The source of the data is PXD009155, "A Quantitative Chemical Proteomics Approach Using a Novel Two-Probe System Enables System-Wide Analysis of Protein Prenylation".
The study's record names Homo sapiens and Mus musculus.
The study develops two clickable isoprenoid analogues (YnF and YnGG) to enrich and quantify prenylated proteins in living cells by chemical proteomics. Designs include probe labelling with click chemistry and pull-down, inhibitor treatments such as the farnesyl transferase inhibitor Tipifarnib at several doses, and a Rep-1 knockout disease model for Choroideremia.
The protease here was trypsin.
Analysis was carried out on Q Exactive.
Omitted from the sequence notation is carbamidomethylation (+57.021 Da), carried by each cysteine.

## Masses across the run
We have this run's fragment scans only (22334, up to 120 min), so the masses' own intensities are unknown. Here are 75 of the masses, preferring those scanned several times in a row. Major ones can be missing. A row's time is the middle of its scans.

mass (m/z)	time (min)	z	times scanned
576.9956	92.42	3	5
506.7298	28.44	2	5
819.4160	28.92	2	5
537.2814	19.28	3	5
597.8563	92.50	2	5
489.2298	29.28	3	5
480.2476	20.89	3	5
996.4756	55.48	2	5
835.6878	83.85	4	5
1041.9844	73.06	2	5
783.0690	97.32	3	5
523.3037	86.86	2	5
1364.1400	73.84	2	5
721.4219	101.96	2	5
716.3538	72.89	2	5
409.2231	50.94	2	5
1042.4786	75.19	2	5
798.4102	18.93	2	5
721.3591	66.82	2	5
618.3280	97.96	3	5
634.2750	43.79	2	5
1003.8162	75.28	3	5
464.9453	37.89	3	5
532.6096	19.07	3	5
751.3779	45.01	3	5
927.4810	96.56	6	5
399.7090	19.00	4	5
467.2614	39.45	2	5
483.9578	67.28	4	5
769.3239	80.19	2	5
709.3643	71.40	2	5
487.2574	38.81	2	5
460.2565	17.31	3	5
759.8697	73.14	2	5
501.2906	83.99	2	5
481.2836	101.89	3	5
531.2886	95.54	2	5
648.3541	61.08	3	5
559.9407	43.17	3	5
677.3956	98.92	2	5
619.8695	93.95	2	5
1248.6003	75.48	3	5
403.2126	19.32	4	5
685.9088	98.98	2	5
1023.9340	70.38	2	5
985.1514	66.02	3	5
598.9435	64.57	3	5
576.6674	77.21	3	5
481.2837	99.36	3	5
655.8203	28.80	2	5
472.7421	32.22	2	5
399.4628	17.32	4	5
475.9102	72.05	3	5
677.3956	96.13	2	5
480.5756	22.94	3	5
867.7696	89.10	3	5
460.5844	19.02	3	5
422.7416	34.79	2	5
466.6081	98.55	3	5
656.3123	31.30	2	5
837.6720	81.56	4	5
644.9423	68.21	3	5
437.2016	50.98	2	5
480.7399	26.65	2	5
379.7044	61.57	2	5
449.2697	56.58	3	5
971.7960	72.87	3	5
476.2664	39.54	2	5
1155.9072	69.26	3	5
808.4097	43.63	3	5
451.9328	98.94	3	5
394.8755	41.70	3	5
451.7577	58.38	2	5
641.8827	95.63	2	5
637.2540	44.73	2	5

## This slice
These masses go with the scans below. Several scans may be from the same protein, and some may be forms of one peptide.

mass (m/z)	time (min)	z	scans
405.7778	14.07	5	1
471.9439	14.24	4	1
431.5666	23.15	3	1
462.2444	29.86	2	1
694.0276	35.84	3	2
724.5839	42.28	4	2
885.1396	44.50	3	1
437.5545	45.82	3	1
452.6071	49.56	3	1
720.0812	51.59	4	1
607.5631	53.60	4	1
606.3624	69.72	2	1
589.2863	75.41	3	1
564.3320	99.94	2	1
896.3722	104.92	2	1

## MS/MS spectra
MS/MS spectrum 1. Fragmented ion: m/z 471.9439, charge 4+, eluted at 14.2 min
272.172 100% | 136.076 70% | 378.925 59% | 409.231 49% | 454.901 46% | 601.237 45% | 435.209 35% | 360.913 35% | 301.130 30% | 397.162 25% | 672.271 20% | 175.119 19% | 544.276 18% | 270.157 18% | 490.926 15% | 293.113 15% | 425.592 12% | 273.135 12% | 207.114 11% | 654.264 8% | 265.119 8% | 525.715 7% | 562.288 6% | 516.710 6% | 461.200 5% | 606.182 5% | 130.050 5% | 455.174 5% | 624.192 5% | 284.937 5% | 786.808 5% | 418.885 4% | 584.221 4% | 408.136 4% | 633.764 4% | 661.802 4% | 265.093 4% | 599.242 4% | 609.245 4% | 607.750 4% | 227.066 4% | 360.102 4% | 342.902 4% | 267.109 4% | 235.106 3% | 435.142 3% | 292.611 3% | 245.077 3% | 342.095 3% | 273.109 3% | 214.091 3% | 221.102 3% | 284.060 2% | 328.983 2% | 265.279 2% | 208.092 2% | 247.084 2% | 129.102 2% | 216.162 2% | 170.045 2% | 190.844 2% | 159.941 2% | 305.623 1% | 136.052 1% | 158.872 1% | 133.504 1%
Proposed peptide: HYNGEAYEDDEH[Oxidation]HPR (fair, 75%)
Source protein: DnaJ homolog subfamily A member 1 (DNAJA1, P31689), if the peptide is right
Fragment annotation:
136.076  immonium Y
175.119  y1
207.114  int(AY-CO)
208.092  b3^2+
227.066  int(ED-H2O)
235.106  int(AY)
245.077  int(ED)
265.119  int(YE-CO)
272.172  y2
273.135  a2
292.611  b5-NH3^2+
293.113  int(YE)
301.130  b2
342.095  int(EDD-H2O)
360.102  int(EDD)
397.162  b3-H2O
409.231  y3
461.200  y7^2+
516.710  y8-H2O^2+
525.715  y8^2+
544.276  y4-H2O
562.288  y4
601.237  b5
633.764  y10-H2O^2+
654.264  b6-H2O
672.271  b6

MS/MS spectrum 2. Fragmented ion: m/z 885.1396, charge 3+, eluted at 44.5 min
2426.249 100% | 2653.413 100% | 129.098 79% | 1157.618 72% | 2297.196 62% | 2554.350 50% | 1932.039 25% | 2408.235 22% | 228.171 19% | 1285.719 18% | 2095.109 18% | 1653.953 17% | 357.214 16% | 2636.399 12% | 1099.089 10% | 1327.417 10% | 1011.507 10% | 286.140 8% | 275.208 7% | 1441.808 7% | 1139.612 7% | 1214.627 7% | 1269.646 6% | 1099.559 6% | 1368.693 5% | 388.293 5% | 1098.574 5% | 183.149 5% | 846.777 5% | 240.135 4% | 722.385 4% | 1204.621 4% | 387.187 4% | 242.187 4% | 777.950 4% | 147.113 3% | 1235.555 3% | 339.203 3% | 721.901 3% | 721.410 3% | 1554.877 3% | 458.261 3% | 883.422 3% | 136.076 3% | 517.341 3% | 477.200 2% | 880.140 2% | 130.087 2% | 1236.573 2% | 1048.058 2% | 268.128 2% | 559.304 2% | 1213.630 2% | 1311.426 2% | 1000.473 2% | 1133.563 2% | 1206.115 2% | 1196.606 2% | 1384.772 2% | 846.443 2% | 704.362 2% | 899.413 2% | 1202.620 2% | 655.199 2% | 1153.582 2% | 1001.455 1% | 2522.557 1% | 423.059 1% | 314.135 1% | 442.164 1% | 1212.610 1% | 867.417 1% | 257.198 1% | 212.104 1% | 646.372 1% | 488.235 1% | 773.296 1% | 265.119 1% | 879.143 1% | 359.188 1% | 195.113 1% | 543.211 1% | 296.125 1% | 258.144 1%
Proposed peptide: VKETTYYDVLGVKPNATQEELKK (firm, 99%)
Source protein: DnaJ homolog subfamily A member 1 (DNAJA1, P31689)
Fragment annotation:
130.087  y1-NH3
136.076  immonium Y
147.113  y1
212.104  int(PN)
228.171  b2
240.135  int(KE-H2O)
242.187  int(LK)
257.198  y2-H2O
258.144  int(KE)
265.119  int(TY)
275.208  y2
339.203  b3-H2O
357.214  b3
388.293  y3
442.164  int(YYD)
458.261  b4
517.341  y4
543.211  int(TYYD)
559.304  b5
646.372  y5
704.362  b6-H2O
721.410  y13^2+
722.385  b6
777.950  y14^2+
867.417  b7-H2O
879.143  parent-H2O^3+
1000.473  b8
1048.058  y18^2+
1098.574  y19^2+
1133.563  b20^2+
1139.612  y10-H2O
1157.618  y10
1204.621  y21-H2O^2+
1212.610  b10
1213.630  y21^2+
1269.646  b11
1285.719  y11
1368.693  b12
1384.772  y12
1441.808  y13
1554.877  y14
1653.953  y15
1932.039  y17
2095.109  y18
2297.196  y20
2408.235  y21-H2O
2426.249  y21
2554.350  y22
2653.413  parent

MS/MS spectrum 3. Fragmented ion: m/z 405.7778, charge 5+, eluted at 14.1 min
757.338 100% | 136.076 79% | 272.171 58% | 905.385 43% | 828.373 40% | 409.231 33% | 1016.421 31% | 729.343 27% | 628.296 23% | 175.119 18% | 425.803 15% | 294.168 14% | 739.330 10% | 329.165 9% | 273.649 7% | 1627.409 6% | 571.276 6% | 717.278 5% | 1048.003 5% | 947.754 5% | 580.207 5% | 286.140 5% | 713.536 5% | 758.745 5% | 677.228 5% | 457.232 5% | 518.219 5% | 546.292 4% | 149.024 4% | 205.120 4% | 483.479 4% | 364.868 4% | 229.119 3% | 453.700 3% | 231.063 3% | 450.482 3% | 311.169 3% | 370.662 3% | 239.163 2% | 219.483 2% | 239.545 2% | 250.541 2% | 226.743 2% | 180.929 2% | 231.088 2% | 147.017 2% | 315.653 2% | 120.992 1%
Proposed peptide: RHYNGEAYEDDEHHPR (firm, 99%)
Source protein: DnaJ homolog subfamily A member 1 (DNAJA1, P31689)
Fragment annotation:
136.076  immonium Y
175.119  y1
205.120  y3^2+
229.119  b3^2+
231.063  int(DD)
272.171  y2
273.649  y4^2+
286.140  b4^2+
294.168  b2
329.165  y5-H2O^2+
370.662  b6-NH3^2+
409.231  y3
457.232  b3
546.292  y4
571.276  b4
628.296  b5
729.343  a6
739.330  b6-H2O
757.338  b6
828.373  b7
905.385  y7
1016.421  y8-H2O

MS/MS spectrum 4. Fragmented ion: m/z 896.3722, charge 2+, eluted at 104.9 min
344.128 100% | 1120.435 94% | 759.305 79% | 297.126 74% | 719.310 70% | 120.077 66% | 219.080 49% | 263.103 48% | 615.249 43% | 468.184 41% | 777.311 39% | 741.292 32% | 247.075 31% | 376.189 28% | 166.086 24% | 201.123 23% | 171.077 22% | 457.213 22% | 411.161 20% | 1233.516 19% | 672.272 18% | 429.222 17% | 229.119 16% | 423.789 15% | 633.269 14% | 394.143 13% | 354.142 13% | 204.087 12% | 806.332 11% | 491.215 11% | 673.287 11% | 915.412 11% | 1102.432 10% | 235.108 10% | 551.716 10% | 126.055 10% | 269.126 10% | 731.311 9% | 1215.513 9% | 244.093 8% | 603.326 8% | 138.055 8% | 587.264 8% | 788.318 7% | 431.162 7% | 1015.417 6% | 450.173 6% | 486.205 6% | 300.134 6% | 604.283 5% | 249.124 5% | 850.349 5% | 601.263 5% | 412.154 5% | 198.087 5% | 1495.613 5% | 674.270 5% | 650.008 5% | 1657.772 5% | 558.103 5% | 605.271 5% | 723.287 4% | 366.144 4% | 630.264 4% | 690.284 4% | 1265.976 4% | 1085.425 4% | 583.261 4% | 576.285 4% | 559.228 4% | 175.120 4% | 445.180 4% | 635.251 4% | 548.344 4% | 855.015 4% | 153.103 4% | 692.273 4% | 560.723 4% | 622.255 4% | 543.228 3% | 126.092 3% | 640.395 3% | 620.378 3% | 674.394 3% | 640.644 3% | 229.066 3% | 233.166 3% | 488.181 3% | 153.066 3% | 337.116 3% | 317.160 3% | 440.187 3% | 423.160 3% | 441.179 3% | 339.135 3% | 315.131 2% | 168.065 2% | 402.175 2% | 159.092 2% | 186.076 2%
Proposed peptide: EGGAGGGFGSPMDIFDMF (firm, 99%)
Source protein: DnaJ homolog subfamily A member 1 (DNAJA1, P31689)
Fragment annotation:
166.086  y1
244.093  b3
297.126  y2
315.131  b4
344.128  int(PMD)
354.142  b5-H2O
376.189  int(DIF)
394.143  y3-H2O
411.161  b6-H2O
412.154  y3
431.162  int(SPMD)
457.213  int(PMDI)
468.184  b7-H2O
491.215  int(DIFD)
559.228  y4
604.283  int(PMDIF)
605.271  a8
615.249  b8-H2O
633.269  b8
672.272  b9-H2O
690.284  b9
719.310  int(PMDIFD)
759.305  b10-H2O
777.311  b10
1015.417  y8
1102.432  b13-H2O
1120.435  b13
1215.513  b14-H2O
1233.516  b14
1495.613  b16

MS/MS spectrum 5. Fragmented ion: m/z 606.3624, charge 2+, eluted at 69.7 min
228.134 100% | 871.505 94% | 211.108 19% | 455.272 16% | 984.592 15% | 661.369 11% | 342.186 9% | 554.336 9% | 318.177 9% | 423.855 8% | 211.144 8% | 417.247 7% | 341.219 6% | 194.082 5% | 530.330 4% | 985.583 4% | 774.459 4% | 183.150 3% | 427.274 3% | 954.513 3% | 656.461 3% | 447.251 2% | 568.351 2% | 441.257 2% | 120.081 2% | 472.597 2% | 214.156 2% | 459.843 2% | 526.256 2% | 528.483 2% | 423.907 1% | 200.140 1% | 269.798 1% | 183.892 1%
Proposed peptide: VQIPIMLVGNK (firm, 99%)
Source protein: GTP-binding protein Rheb (RHEB, Q15382)
Fragment annotation:
183.150  int(IP-CO)
200.140  a2
211.108  b2-NH3
211.144  int(IP)
228.134  b2
318.177  y3
341.219  b3
342.186  int(PIM)
417.247  y4
455.272  int(IPIM)
530.330  y5
554.336  int(PIMLV)
661.369  y6
774.459  y7
871.505  y8
984.592  y9

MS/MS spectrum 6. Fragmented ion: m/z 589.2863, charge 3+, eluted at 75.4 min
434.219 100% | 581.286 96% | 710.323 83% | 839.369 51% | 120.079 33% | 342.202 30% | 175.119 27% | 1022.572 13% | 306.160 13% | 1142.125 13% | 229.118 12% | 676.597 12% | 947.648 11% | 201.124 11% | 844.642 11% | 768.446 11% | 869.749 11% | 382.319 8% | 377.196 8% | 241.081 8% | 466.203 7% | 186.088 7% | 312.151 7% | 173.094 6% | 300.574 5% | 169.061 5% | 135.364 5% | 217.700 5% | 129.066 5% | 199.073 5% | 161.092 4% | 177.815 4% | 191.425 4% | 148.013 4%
Proposed peptide: LDILDTAGQEEFGAMR (firm, 99%)
Source protein: Ras-related protein R-Ras2 (RRAS2, P62070) (or a close relative)
Fragment annotation:
120.079  immonium F
129.066  int(AG)
173.094  int(TA)
175.119  y1
186.088  int(GQ)
201.124  a2
229.118  b2
306.160  y2
342.202  b3
377.196  y3
434.219  y4
581.286  y5
710.323  y6
839.369  y7

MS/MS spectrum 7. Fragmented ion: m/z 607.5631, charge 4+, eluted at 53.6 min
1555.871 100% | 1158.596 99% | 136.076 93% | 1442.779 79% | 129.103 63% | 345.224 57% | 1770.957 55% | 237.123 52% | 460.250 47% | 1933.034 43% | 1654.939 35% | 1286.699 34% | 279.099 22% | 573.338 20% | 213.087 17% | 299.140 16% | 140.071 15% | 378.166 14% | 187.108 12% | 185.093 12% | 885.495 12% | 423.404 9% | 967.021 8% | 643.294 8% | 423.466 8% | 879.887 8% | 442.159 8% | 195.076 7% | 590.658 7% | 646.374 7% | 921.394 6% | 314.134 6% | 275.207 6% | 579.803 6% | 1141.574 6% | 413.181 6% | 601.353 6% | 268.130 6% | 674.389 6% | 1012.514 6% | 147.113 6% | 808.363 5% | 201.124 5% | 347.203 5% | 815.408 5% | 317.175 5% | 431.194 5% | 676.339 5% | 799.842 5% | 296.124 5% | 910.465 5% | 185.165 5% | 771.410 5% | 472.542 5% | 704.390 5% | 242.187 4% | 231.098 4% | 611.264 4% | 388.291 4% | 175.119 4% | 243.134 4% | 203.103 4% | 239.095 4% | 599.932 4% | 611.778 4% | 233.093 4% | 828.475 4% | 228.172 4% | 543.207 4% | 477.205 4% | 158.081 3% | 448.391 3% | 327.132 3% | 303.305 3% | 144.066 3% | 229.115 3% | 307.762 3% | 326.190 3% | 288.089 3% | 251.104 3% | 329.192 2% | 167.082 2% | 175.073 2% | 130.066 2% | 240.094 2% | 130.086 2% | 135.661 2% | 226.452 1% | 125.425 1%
Against scan 2, the neutral mass is about 226.17 Da lighter. Recurring here: that scan's y1, y2, y3 and y5. Moved by the same mass: that scan's y12 to 1158.596 (y10 here).
Proposed peptide: ETTYYDVLGVKPN[Deamidated]ATQEELKK (tentative, 50%); alternatively ETTYYDVLGVKPNATQ[Deamidated]EELKK (speculative, 35%)
Source protein: DnaJ homolog subfamily A member 1 (DNAJA1, P31689)
Fragment annotation, assuming the first:
129.103  y1-H2O
130.086  y1-NH3
136.076  immonium Y
147.113  y1
203.103  a2
213.087  b2-H2O
228.172  int(VK)
231.098  b2
242.187  int(LK)
243.134  int(EL)
251.104  int(YD-CO)
275.207  y2
279.099  int(YD)
299.140  int(YY-CO)
314.134  b3-H2O
327.132  int(YY)
378.166  int(YDV)
388.291  y3
442.159  int(YYD)
477.205  b4-H2O
543.207  int(TYYD)
579.803  y10^2+
590.658  y16^3+
646.374  y5
885.495  y16^2+
967.021  y17^2+
1141.574  y10-NH3
1158.596  y10
1286.699  y11
1442.779  y13
1555.871  y14
1654.939  y15
1933.034  y17

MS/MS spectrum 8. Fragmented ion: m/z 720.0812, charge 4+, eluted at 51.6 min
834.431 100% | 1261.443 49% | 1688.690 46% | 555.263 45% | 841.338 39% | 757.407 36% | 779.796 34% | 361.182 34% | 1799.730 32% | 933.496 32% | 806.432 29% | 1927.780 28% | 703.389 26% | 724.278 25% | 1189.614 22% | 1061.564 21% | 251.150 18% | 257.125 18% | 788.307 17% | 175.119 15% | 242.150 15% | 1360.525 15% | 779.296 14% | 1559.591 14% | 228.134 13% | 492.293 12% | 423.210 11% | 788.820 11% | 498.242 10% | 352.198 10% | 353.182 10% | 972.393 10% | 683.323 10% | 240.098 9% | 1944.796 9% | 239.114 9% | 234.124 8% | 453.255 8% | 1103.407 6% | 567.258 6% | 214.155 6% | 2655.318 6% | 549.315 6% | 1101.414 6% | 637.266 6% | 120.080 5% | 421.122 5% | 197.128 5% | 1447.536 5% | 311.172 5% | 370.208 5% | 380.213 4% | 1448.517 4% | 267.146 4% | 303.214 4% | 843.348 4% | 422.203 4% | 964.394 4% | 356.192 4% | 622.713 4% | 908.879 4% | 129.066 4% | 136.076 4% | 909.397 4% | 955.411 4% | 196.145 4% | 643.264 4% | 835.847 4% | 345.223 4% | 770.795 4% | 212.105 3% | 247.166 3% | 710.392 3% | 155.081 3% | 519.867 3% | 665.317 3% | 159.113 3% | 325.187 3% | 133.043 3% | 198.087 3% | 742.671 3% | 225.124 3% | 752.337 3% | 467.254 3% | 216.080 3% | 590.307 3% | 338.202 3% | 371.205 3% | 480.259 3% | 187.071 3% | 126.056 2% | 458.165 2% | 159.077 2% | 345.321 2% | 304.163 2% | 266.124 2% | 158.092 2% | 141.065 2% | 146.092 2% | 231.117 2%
Proposed peptide: IHQIGPGMVQQIQSVCM[Oxidation]E[Dehydrated]CQGHGER (good, 85%)
Source protein: DnaJ homolog subfamily A member 1 (DNAJA1, P31689)
Fragment annotation:
133.043  immonium C(cam)
155.081  int(GP)
158.092  y1-NH3
159.077  int(GE-CO)
175.119  y1
187.071  int(GE)
212.105  int(GPG)
214.155  int(QI-CO)
228.134  int(VQ)
231.117  int(MV)
242.150  int(QI)
251.150  b2
257.125  int(QQ)
266.124  int(HQ)
304.163  y2
325.187  int(IGPG)
352.198  b7^2+
356.192  int(VQQ)
361.182  y3
370.208  int(QQI)
467.254  b9^2+
492.293  b4
498.242  y4
549.315  b5
555.263  y5
622.713  y10-NH3^2+
665.317  y6-H2O
683.323  y6
703.389  b7
724.278  y12^2+
779.296  y13-H2O^2+
779.796  y13-NH3^2+
788.307  y13^2+
806.432  a8
834.431  b8
835.847  y14-H2O^2+
843.348  y7
908.879  y15^2+
933.496  b9
964.394  y16-NH3^2+
1061.564  b10
1101.414  y9
1189.614  b11
1261.443  y10
1360.525  y11
1447.536  y12
1688.690  y14
1799.730  y15-NH3
1927.780  y16-NH3
1944.796  y16

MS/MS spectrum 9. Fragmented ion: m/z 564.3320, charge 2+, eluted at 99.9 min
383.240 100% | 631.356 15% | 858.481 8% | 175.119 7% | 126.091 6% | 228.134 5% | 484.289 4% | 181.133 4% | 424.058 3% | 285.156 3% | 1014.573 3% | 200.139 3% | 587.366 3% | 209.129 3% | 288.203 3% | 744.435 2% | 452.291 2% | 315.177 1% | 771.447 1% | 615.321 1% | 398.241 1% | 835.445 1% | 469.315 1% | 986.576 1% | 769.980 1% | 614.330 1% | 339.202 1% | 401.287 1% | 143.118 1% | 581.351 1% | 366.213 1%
Proposed peptide: none found

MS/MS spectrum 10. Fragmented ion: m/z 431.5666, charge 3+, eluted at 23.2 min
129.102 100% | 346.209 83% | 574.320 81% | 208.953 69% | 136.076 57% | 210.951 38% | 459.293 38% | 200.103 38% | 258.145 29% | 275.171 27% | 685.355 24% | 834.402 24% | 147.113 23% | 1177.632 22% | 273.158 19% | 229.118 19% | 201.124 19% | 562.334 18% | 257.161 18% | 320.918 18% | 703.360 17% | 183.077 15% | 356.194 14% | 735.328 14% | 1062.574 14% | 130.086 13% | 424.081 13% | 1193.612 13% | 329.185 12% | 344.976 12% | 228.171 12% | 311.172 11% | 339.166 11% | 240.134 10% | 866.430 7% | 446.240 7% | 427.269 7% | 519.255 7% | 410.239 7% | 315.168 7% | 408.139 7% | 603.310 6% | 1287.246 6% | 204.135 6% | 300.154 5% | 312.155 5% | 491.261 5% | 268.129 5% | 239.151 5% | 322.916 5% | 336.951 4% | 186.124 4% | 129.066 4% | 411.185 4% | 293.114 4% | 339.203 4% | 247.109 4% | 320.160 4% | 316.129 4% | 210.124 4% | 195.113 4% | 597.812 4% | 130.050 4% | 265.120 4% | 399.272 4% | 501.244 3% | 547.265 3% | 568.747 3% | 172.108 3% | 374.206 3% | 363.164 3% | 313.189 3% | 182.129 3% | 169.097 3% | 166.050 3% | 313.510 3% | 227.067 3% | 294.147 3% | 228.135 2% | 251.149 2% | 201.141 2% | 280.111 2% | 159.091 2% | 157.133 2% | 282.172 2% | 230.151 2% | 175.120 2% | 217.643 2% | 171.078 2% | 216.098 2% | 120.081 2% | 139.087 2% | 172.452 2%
Proposed peptide: VKAQYEDIAQK (firm, 99%)
Source protein: Keratin, type II cytoskeletal 1 (KRT1, P04264) (or a close relative), a common contaminant
Fragment annotation:
129.102  y1-H2O
130.086  y1-NH3
136.076  immonium Y
147.113  y1
172.108  int(AQ-CO)
200.103  int(AQ)
201.124  int(DI-CO)
228.171  b2
229.118  int(DI)
230.151  y4^2+
257.161  y2-H2O
258.145  y2-NH3
265.120  int(YE-CO)
275.171  y2
293.114  int(YE)
300.154  int(DIA)
313.189  int(IAQ)
329.185  y3-NH3
346.209  y3
363.164  int(AQY)
399.272  a4
408.139  int(YED)
410.239  b4-NH3
427.269  b4
459.293  y4
491.261  int(KAQY)
501.244  b9-NH3^2+
574.320  y5
685.355  y6-H2O
703.360  y6
834.402  b7
866.430  y7
1193.612  y10

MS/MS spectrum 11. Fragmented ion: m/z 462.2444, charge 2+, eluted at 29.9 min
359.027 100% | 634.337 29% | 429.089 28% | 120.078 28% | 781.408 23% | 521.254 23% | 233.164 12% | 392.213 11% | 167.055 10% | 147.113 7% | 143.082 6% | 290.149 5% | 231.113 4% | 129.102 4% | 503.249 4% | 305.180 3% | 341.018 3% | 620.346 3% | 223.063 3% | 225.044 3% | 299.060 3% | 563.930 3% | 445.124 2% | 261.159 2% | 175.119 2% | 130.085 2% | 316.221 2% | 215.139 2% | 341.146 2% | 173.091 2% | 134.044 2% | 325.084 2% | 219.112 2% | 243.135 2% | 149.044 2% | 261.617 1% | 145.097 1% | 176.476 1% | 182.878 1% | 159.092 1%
Proposed peptide: AAFLESSAK (firm, 99%)
Source protein: GTP-binding protein Rheb (RHEB, Q15382)
Fragment annotation:
129.102  y1-H2O
130.085  y1-NH3
143.082  b2
147.113  y1
290.149  b3
305.180  y3
392.213  y4
503.249  y5-H2O
521.254  y5
634.337  y6
781.408  y7

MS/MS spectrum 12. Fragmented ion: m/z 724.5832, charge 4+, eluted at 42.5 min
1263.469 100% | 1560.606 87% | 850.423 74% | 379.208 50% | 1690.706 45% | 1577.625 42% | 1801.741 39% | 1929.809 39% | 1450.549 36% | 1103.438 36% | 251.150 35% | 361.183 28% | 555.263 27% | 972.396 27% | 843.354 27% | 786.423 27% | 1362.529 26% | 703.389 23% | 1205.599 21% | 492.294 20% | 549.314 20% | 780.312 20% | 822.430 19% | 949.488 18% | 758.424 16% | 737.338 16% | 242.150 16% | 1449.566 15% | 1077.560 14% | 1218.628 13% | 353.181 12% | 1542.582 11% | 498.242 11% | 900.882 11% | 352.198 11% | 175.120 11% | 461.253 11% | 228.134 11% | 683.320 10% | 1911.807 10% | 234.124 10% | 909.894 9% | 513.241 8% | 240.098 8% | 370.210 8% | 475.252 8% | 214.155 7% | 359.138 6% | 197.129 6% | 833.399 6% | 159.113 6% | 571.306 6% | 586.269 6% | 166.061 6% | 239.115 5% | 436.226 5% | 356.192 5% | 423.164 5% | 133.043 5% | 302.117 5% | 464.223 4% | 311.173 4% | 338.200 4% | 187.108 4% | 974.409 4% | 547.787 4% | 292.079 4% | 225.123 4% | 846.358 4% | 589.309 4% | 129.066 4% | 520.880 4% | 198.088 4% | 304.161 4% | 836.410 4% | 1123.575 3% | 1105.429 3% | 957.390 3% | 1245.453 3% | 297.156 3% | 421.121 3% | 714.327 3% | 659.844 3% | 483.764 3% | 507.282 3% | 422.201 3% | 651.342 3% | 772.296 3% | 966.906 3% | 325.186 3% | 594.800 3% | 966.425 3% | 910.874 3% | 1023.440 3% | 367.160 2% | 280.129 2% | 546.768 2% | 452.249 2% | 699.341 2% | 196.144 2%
Compared with scan 8, this peptide measures about 18.01 Da heavier. Shared peaks include that scan's b7^2+, y1, y2, y3, y4, y5, y6 and y7.
Proposed peptide: IHQIGPGM[Oxidation]VQQIQSVCMECQGHGER (firm, 99%)
Source protein: DnaJ homolog subfamily A member 1 (DNAJA1, P31689)
Fragment annotation:
133.043  immonium C(cam)
159.113  int(SV-CO)
175.120  y1
187.108  int(SV)
214.155  int(QI-CO)
228.134  int(VQ)
242.150  int(QI)
251.150  b2
292.079  int(CM)
302.117  int(PGM[Oxidation])
304.161  y2
325.186  int(IGPG)
352.198  b7^2+
356.192  int(VQQ)
359.138  int(GPGM[Oxidation])
361.183  y3
370.210  int(QQI)
379.208  b3
421.121  int(CME)
475.252  b9^2+
492.294  b4
498.242  y4
549.314  b5
555.263  y5
594.800  b11-NH3^2+
651.342  b12-NH3^2+
659.844  b12^2+
683.320  y6
703.389  b7
780.312  y13-H2O^2+
786.423  b8-CH4SO
822.430  a8
833.399  b8-NH3
843.354  y7
850.423  b8
900.882  y15-H2O^2+
909.894  y15^2+
949.488  b9
972.396  y8
1023.440  y17^2+
1077.560  b10
1103.438  y9
1205.599  b11
1245.453  y10-H2O
1263.469  y10
1362.529  y11
1449.566  y12
1560.606  y13-NH3
1577.625  y13
1690.706  y14
1801.741  y15-NH3
1929.809  y16-NH3

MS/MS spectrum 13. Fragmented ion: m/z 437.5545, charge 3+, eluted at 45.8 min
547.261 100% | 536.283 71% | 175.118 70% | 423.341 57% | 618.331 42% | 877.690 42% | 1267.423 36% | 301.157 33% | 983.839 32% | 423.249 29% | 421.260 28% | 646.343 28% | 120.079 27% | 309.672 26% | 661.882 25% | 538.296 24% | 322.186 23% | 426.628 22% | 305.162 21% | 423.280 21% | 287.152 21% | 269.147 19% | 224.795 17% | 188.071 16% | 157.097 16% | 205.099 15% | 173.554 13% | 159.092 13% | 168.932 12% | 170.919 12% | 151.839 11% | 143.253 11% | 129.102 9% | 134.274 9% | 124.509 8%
Proposed peptide: FRENVEDVFR (firm, 99%)
Source protein: Rho-related GTP-binding protein RhoF (RHOF, Q9HBH0)
Fragment annotation:
120.079  immonium F
175.118  y1
287.152  b2-NH3
305.162  y2-NH3
322.186  y2
421.260  y3
536.283  y4
547.261  b4
618.331  a5
646.343  b5

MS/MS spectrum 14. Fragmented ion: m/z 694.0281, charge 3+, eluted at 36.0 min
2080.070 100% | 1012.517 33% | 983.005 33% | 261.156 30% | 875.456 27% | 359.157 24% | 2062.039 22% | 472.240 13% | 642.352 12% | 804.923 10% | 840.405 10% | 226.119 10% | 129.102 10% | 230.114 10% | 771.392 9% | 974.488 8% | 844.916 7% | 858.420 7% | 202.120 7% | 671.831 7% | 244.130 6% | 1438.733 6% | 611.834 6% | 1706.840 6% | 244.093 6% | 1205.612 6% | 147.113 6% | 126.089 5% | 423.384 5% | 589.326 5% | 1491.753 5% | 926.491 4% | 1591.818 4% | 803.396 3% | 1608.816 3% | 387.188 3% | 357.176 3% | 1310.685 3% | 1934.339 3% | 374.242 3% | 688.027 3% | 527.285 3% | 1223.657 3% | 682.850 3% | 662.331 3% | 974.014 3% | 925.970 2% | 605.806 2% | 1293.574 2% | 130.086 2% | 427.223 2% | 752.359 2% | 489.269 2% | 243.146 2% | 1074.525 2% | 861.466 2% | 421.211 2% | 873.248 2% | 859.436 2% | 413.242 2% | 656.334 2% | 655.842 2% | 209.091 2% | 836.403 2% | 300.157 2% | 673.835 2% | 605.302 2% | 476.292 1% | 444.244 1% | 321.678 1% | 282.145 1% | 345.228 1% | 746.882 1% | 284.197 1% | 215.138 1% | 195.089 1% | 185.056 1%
Proposed peptide: LDKDGIPVSSEAERHELGK (good, 90%)
Source protein: Endoplasmic reticulum-Golgi intermediate compartment protein 3 (ERGIC3, Q9Y282)
Fragment annotation:
129.102  y1-H2O
130.086  y1-NH3
147.113  y1
321.678  b6^2+
444.244  a4
472.240  b4
642.352  b6
656.334  y18^3+
662.331  b13-H2O^2+
688.027  parent-H2O^3+
804.923  y15^2+
926.491  y17^2+
1012.517  b10
1438.733  y13
1591.818  y15-NH3
1608.816  y15
1706.840  y16-NH3
2080.070  parent

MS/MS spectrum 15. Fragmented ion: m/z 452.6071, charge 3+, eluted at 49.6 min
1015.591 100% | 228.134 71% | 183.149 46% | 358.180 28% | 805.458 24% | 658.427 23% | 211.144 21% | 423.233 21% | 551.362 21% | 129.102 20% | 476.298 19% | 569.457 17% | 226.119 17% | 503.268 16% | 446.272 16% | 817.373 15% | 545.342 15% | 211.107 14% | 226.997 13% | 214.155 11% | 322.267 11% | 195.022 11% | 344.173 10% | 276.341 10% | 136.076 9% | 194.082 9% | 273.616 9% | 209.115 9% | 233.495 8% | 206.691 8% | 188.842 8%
Against scan 5, the neutral mass is about 144.09 Da heavier. Recurring here: scan 5's b2. Shifted by that mass: that scan's y6 to 805.458 (y7 here), y8 to 1015.591 (y9 here).
Proposed peptide: VQIPIM[Oxidation]LVGNKK (firm, 99%)
Source protein: GTP-binding protein Rheb (RHEB, Q15382)
Fragment annotation:
129.102  y1-H2O
183.149  int(IP-CO)
211.107  b2-NH3
211.144  int(IP)
228.134  b2
358.180  int(PIM[Oxidation])
446.272  y4
545.342  y5
551.362  b5
658.427  y6
805.458  y7
1015.591  y9

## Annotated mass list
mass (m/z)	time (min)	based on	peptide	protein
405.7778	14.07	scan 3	RHYNGEAYEDDEHHPR	DNAJA1
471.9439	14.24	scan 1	HYNGEAYEDDEH[Oxidation]HPR (uncertain)	DNAJA1, if the peptide is right
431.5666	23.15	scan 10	VKAQYEDIAQK	KRT1 (or a close relative), a contaminant
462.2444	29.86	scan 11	AAFLESSAK	RHEB
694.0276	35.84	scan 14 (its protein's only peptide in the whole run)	LDKDGIPVSSEAERHELGK	ERGIC3 (rests on one peptide)
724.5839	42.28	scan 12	IHQIGPGM[Oxidation]VQQIQSVCMECQGHGER	DNAJA1
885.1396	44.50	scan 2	VKETTYYDVLGVKPNATQEELKK	DNAJA1
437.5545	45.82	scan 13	FRENVEDVFR	RHOF
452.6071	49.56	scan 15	VQIPIM[Oxidation]LVGNKK	RHEB
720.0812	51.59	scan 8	IHQIGPGMVQQIQSVCM[Oxidation]E[Dehydrated]CQGHGER	DNAJA1
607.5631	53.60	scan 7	ETTYYDVLGVKPN[Deamidated]ATQEELKK (site uncertain)	DNAJA1
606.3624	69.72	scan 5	VQIPIMLVGNK	RHEB
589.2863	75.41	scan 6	LDILDTAGQEEFGAMR	RRAS2 (or a close relative)
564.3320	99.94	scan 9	unknown	-
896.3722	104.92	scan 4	EGGAGGGFGSPMDIFDMF	DNAJA1

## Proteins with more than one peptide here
- Scans 2, 3, 4, 7, 8 and 12: 5 peptides of DnaJ homolog subfamily A member 1 (DNAJA1, P31689). These scans cover residues 2-24, 74-91, 162-186 and 374-389 of its 397 residues. Scan 1 may belong here too.
- Scans 5, 11 and 15: 3 peptides of GTP-binding protein Rheb (RHEB, Q15382). These scans cover residues 110-121 and 143-151 of its 184 residues.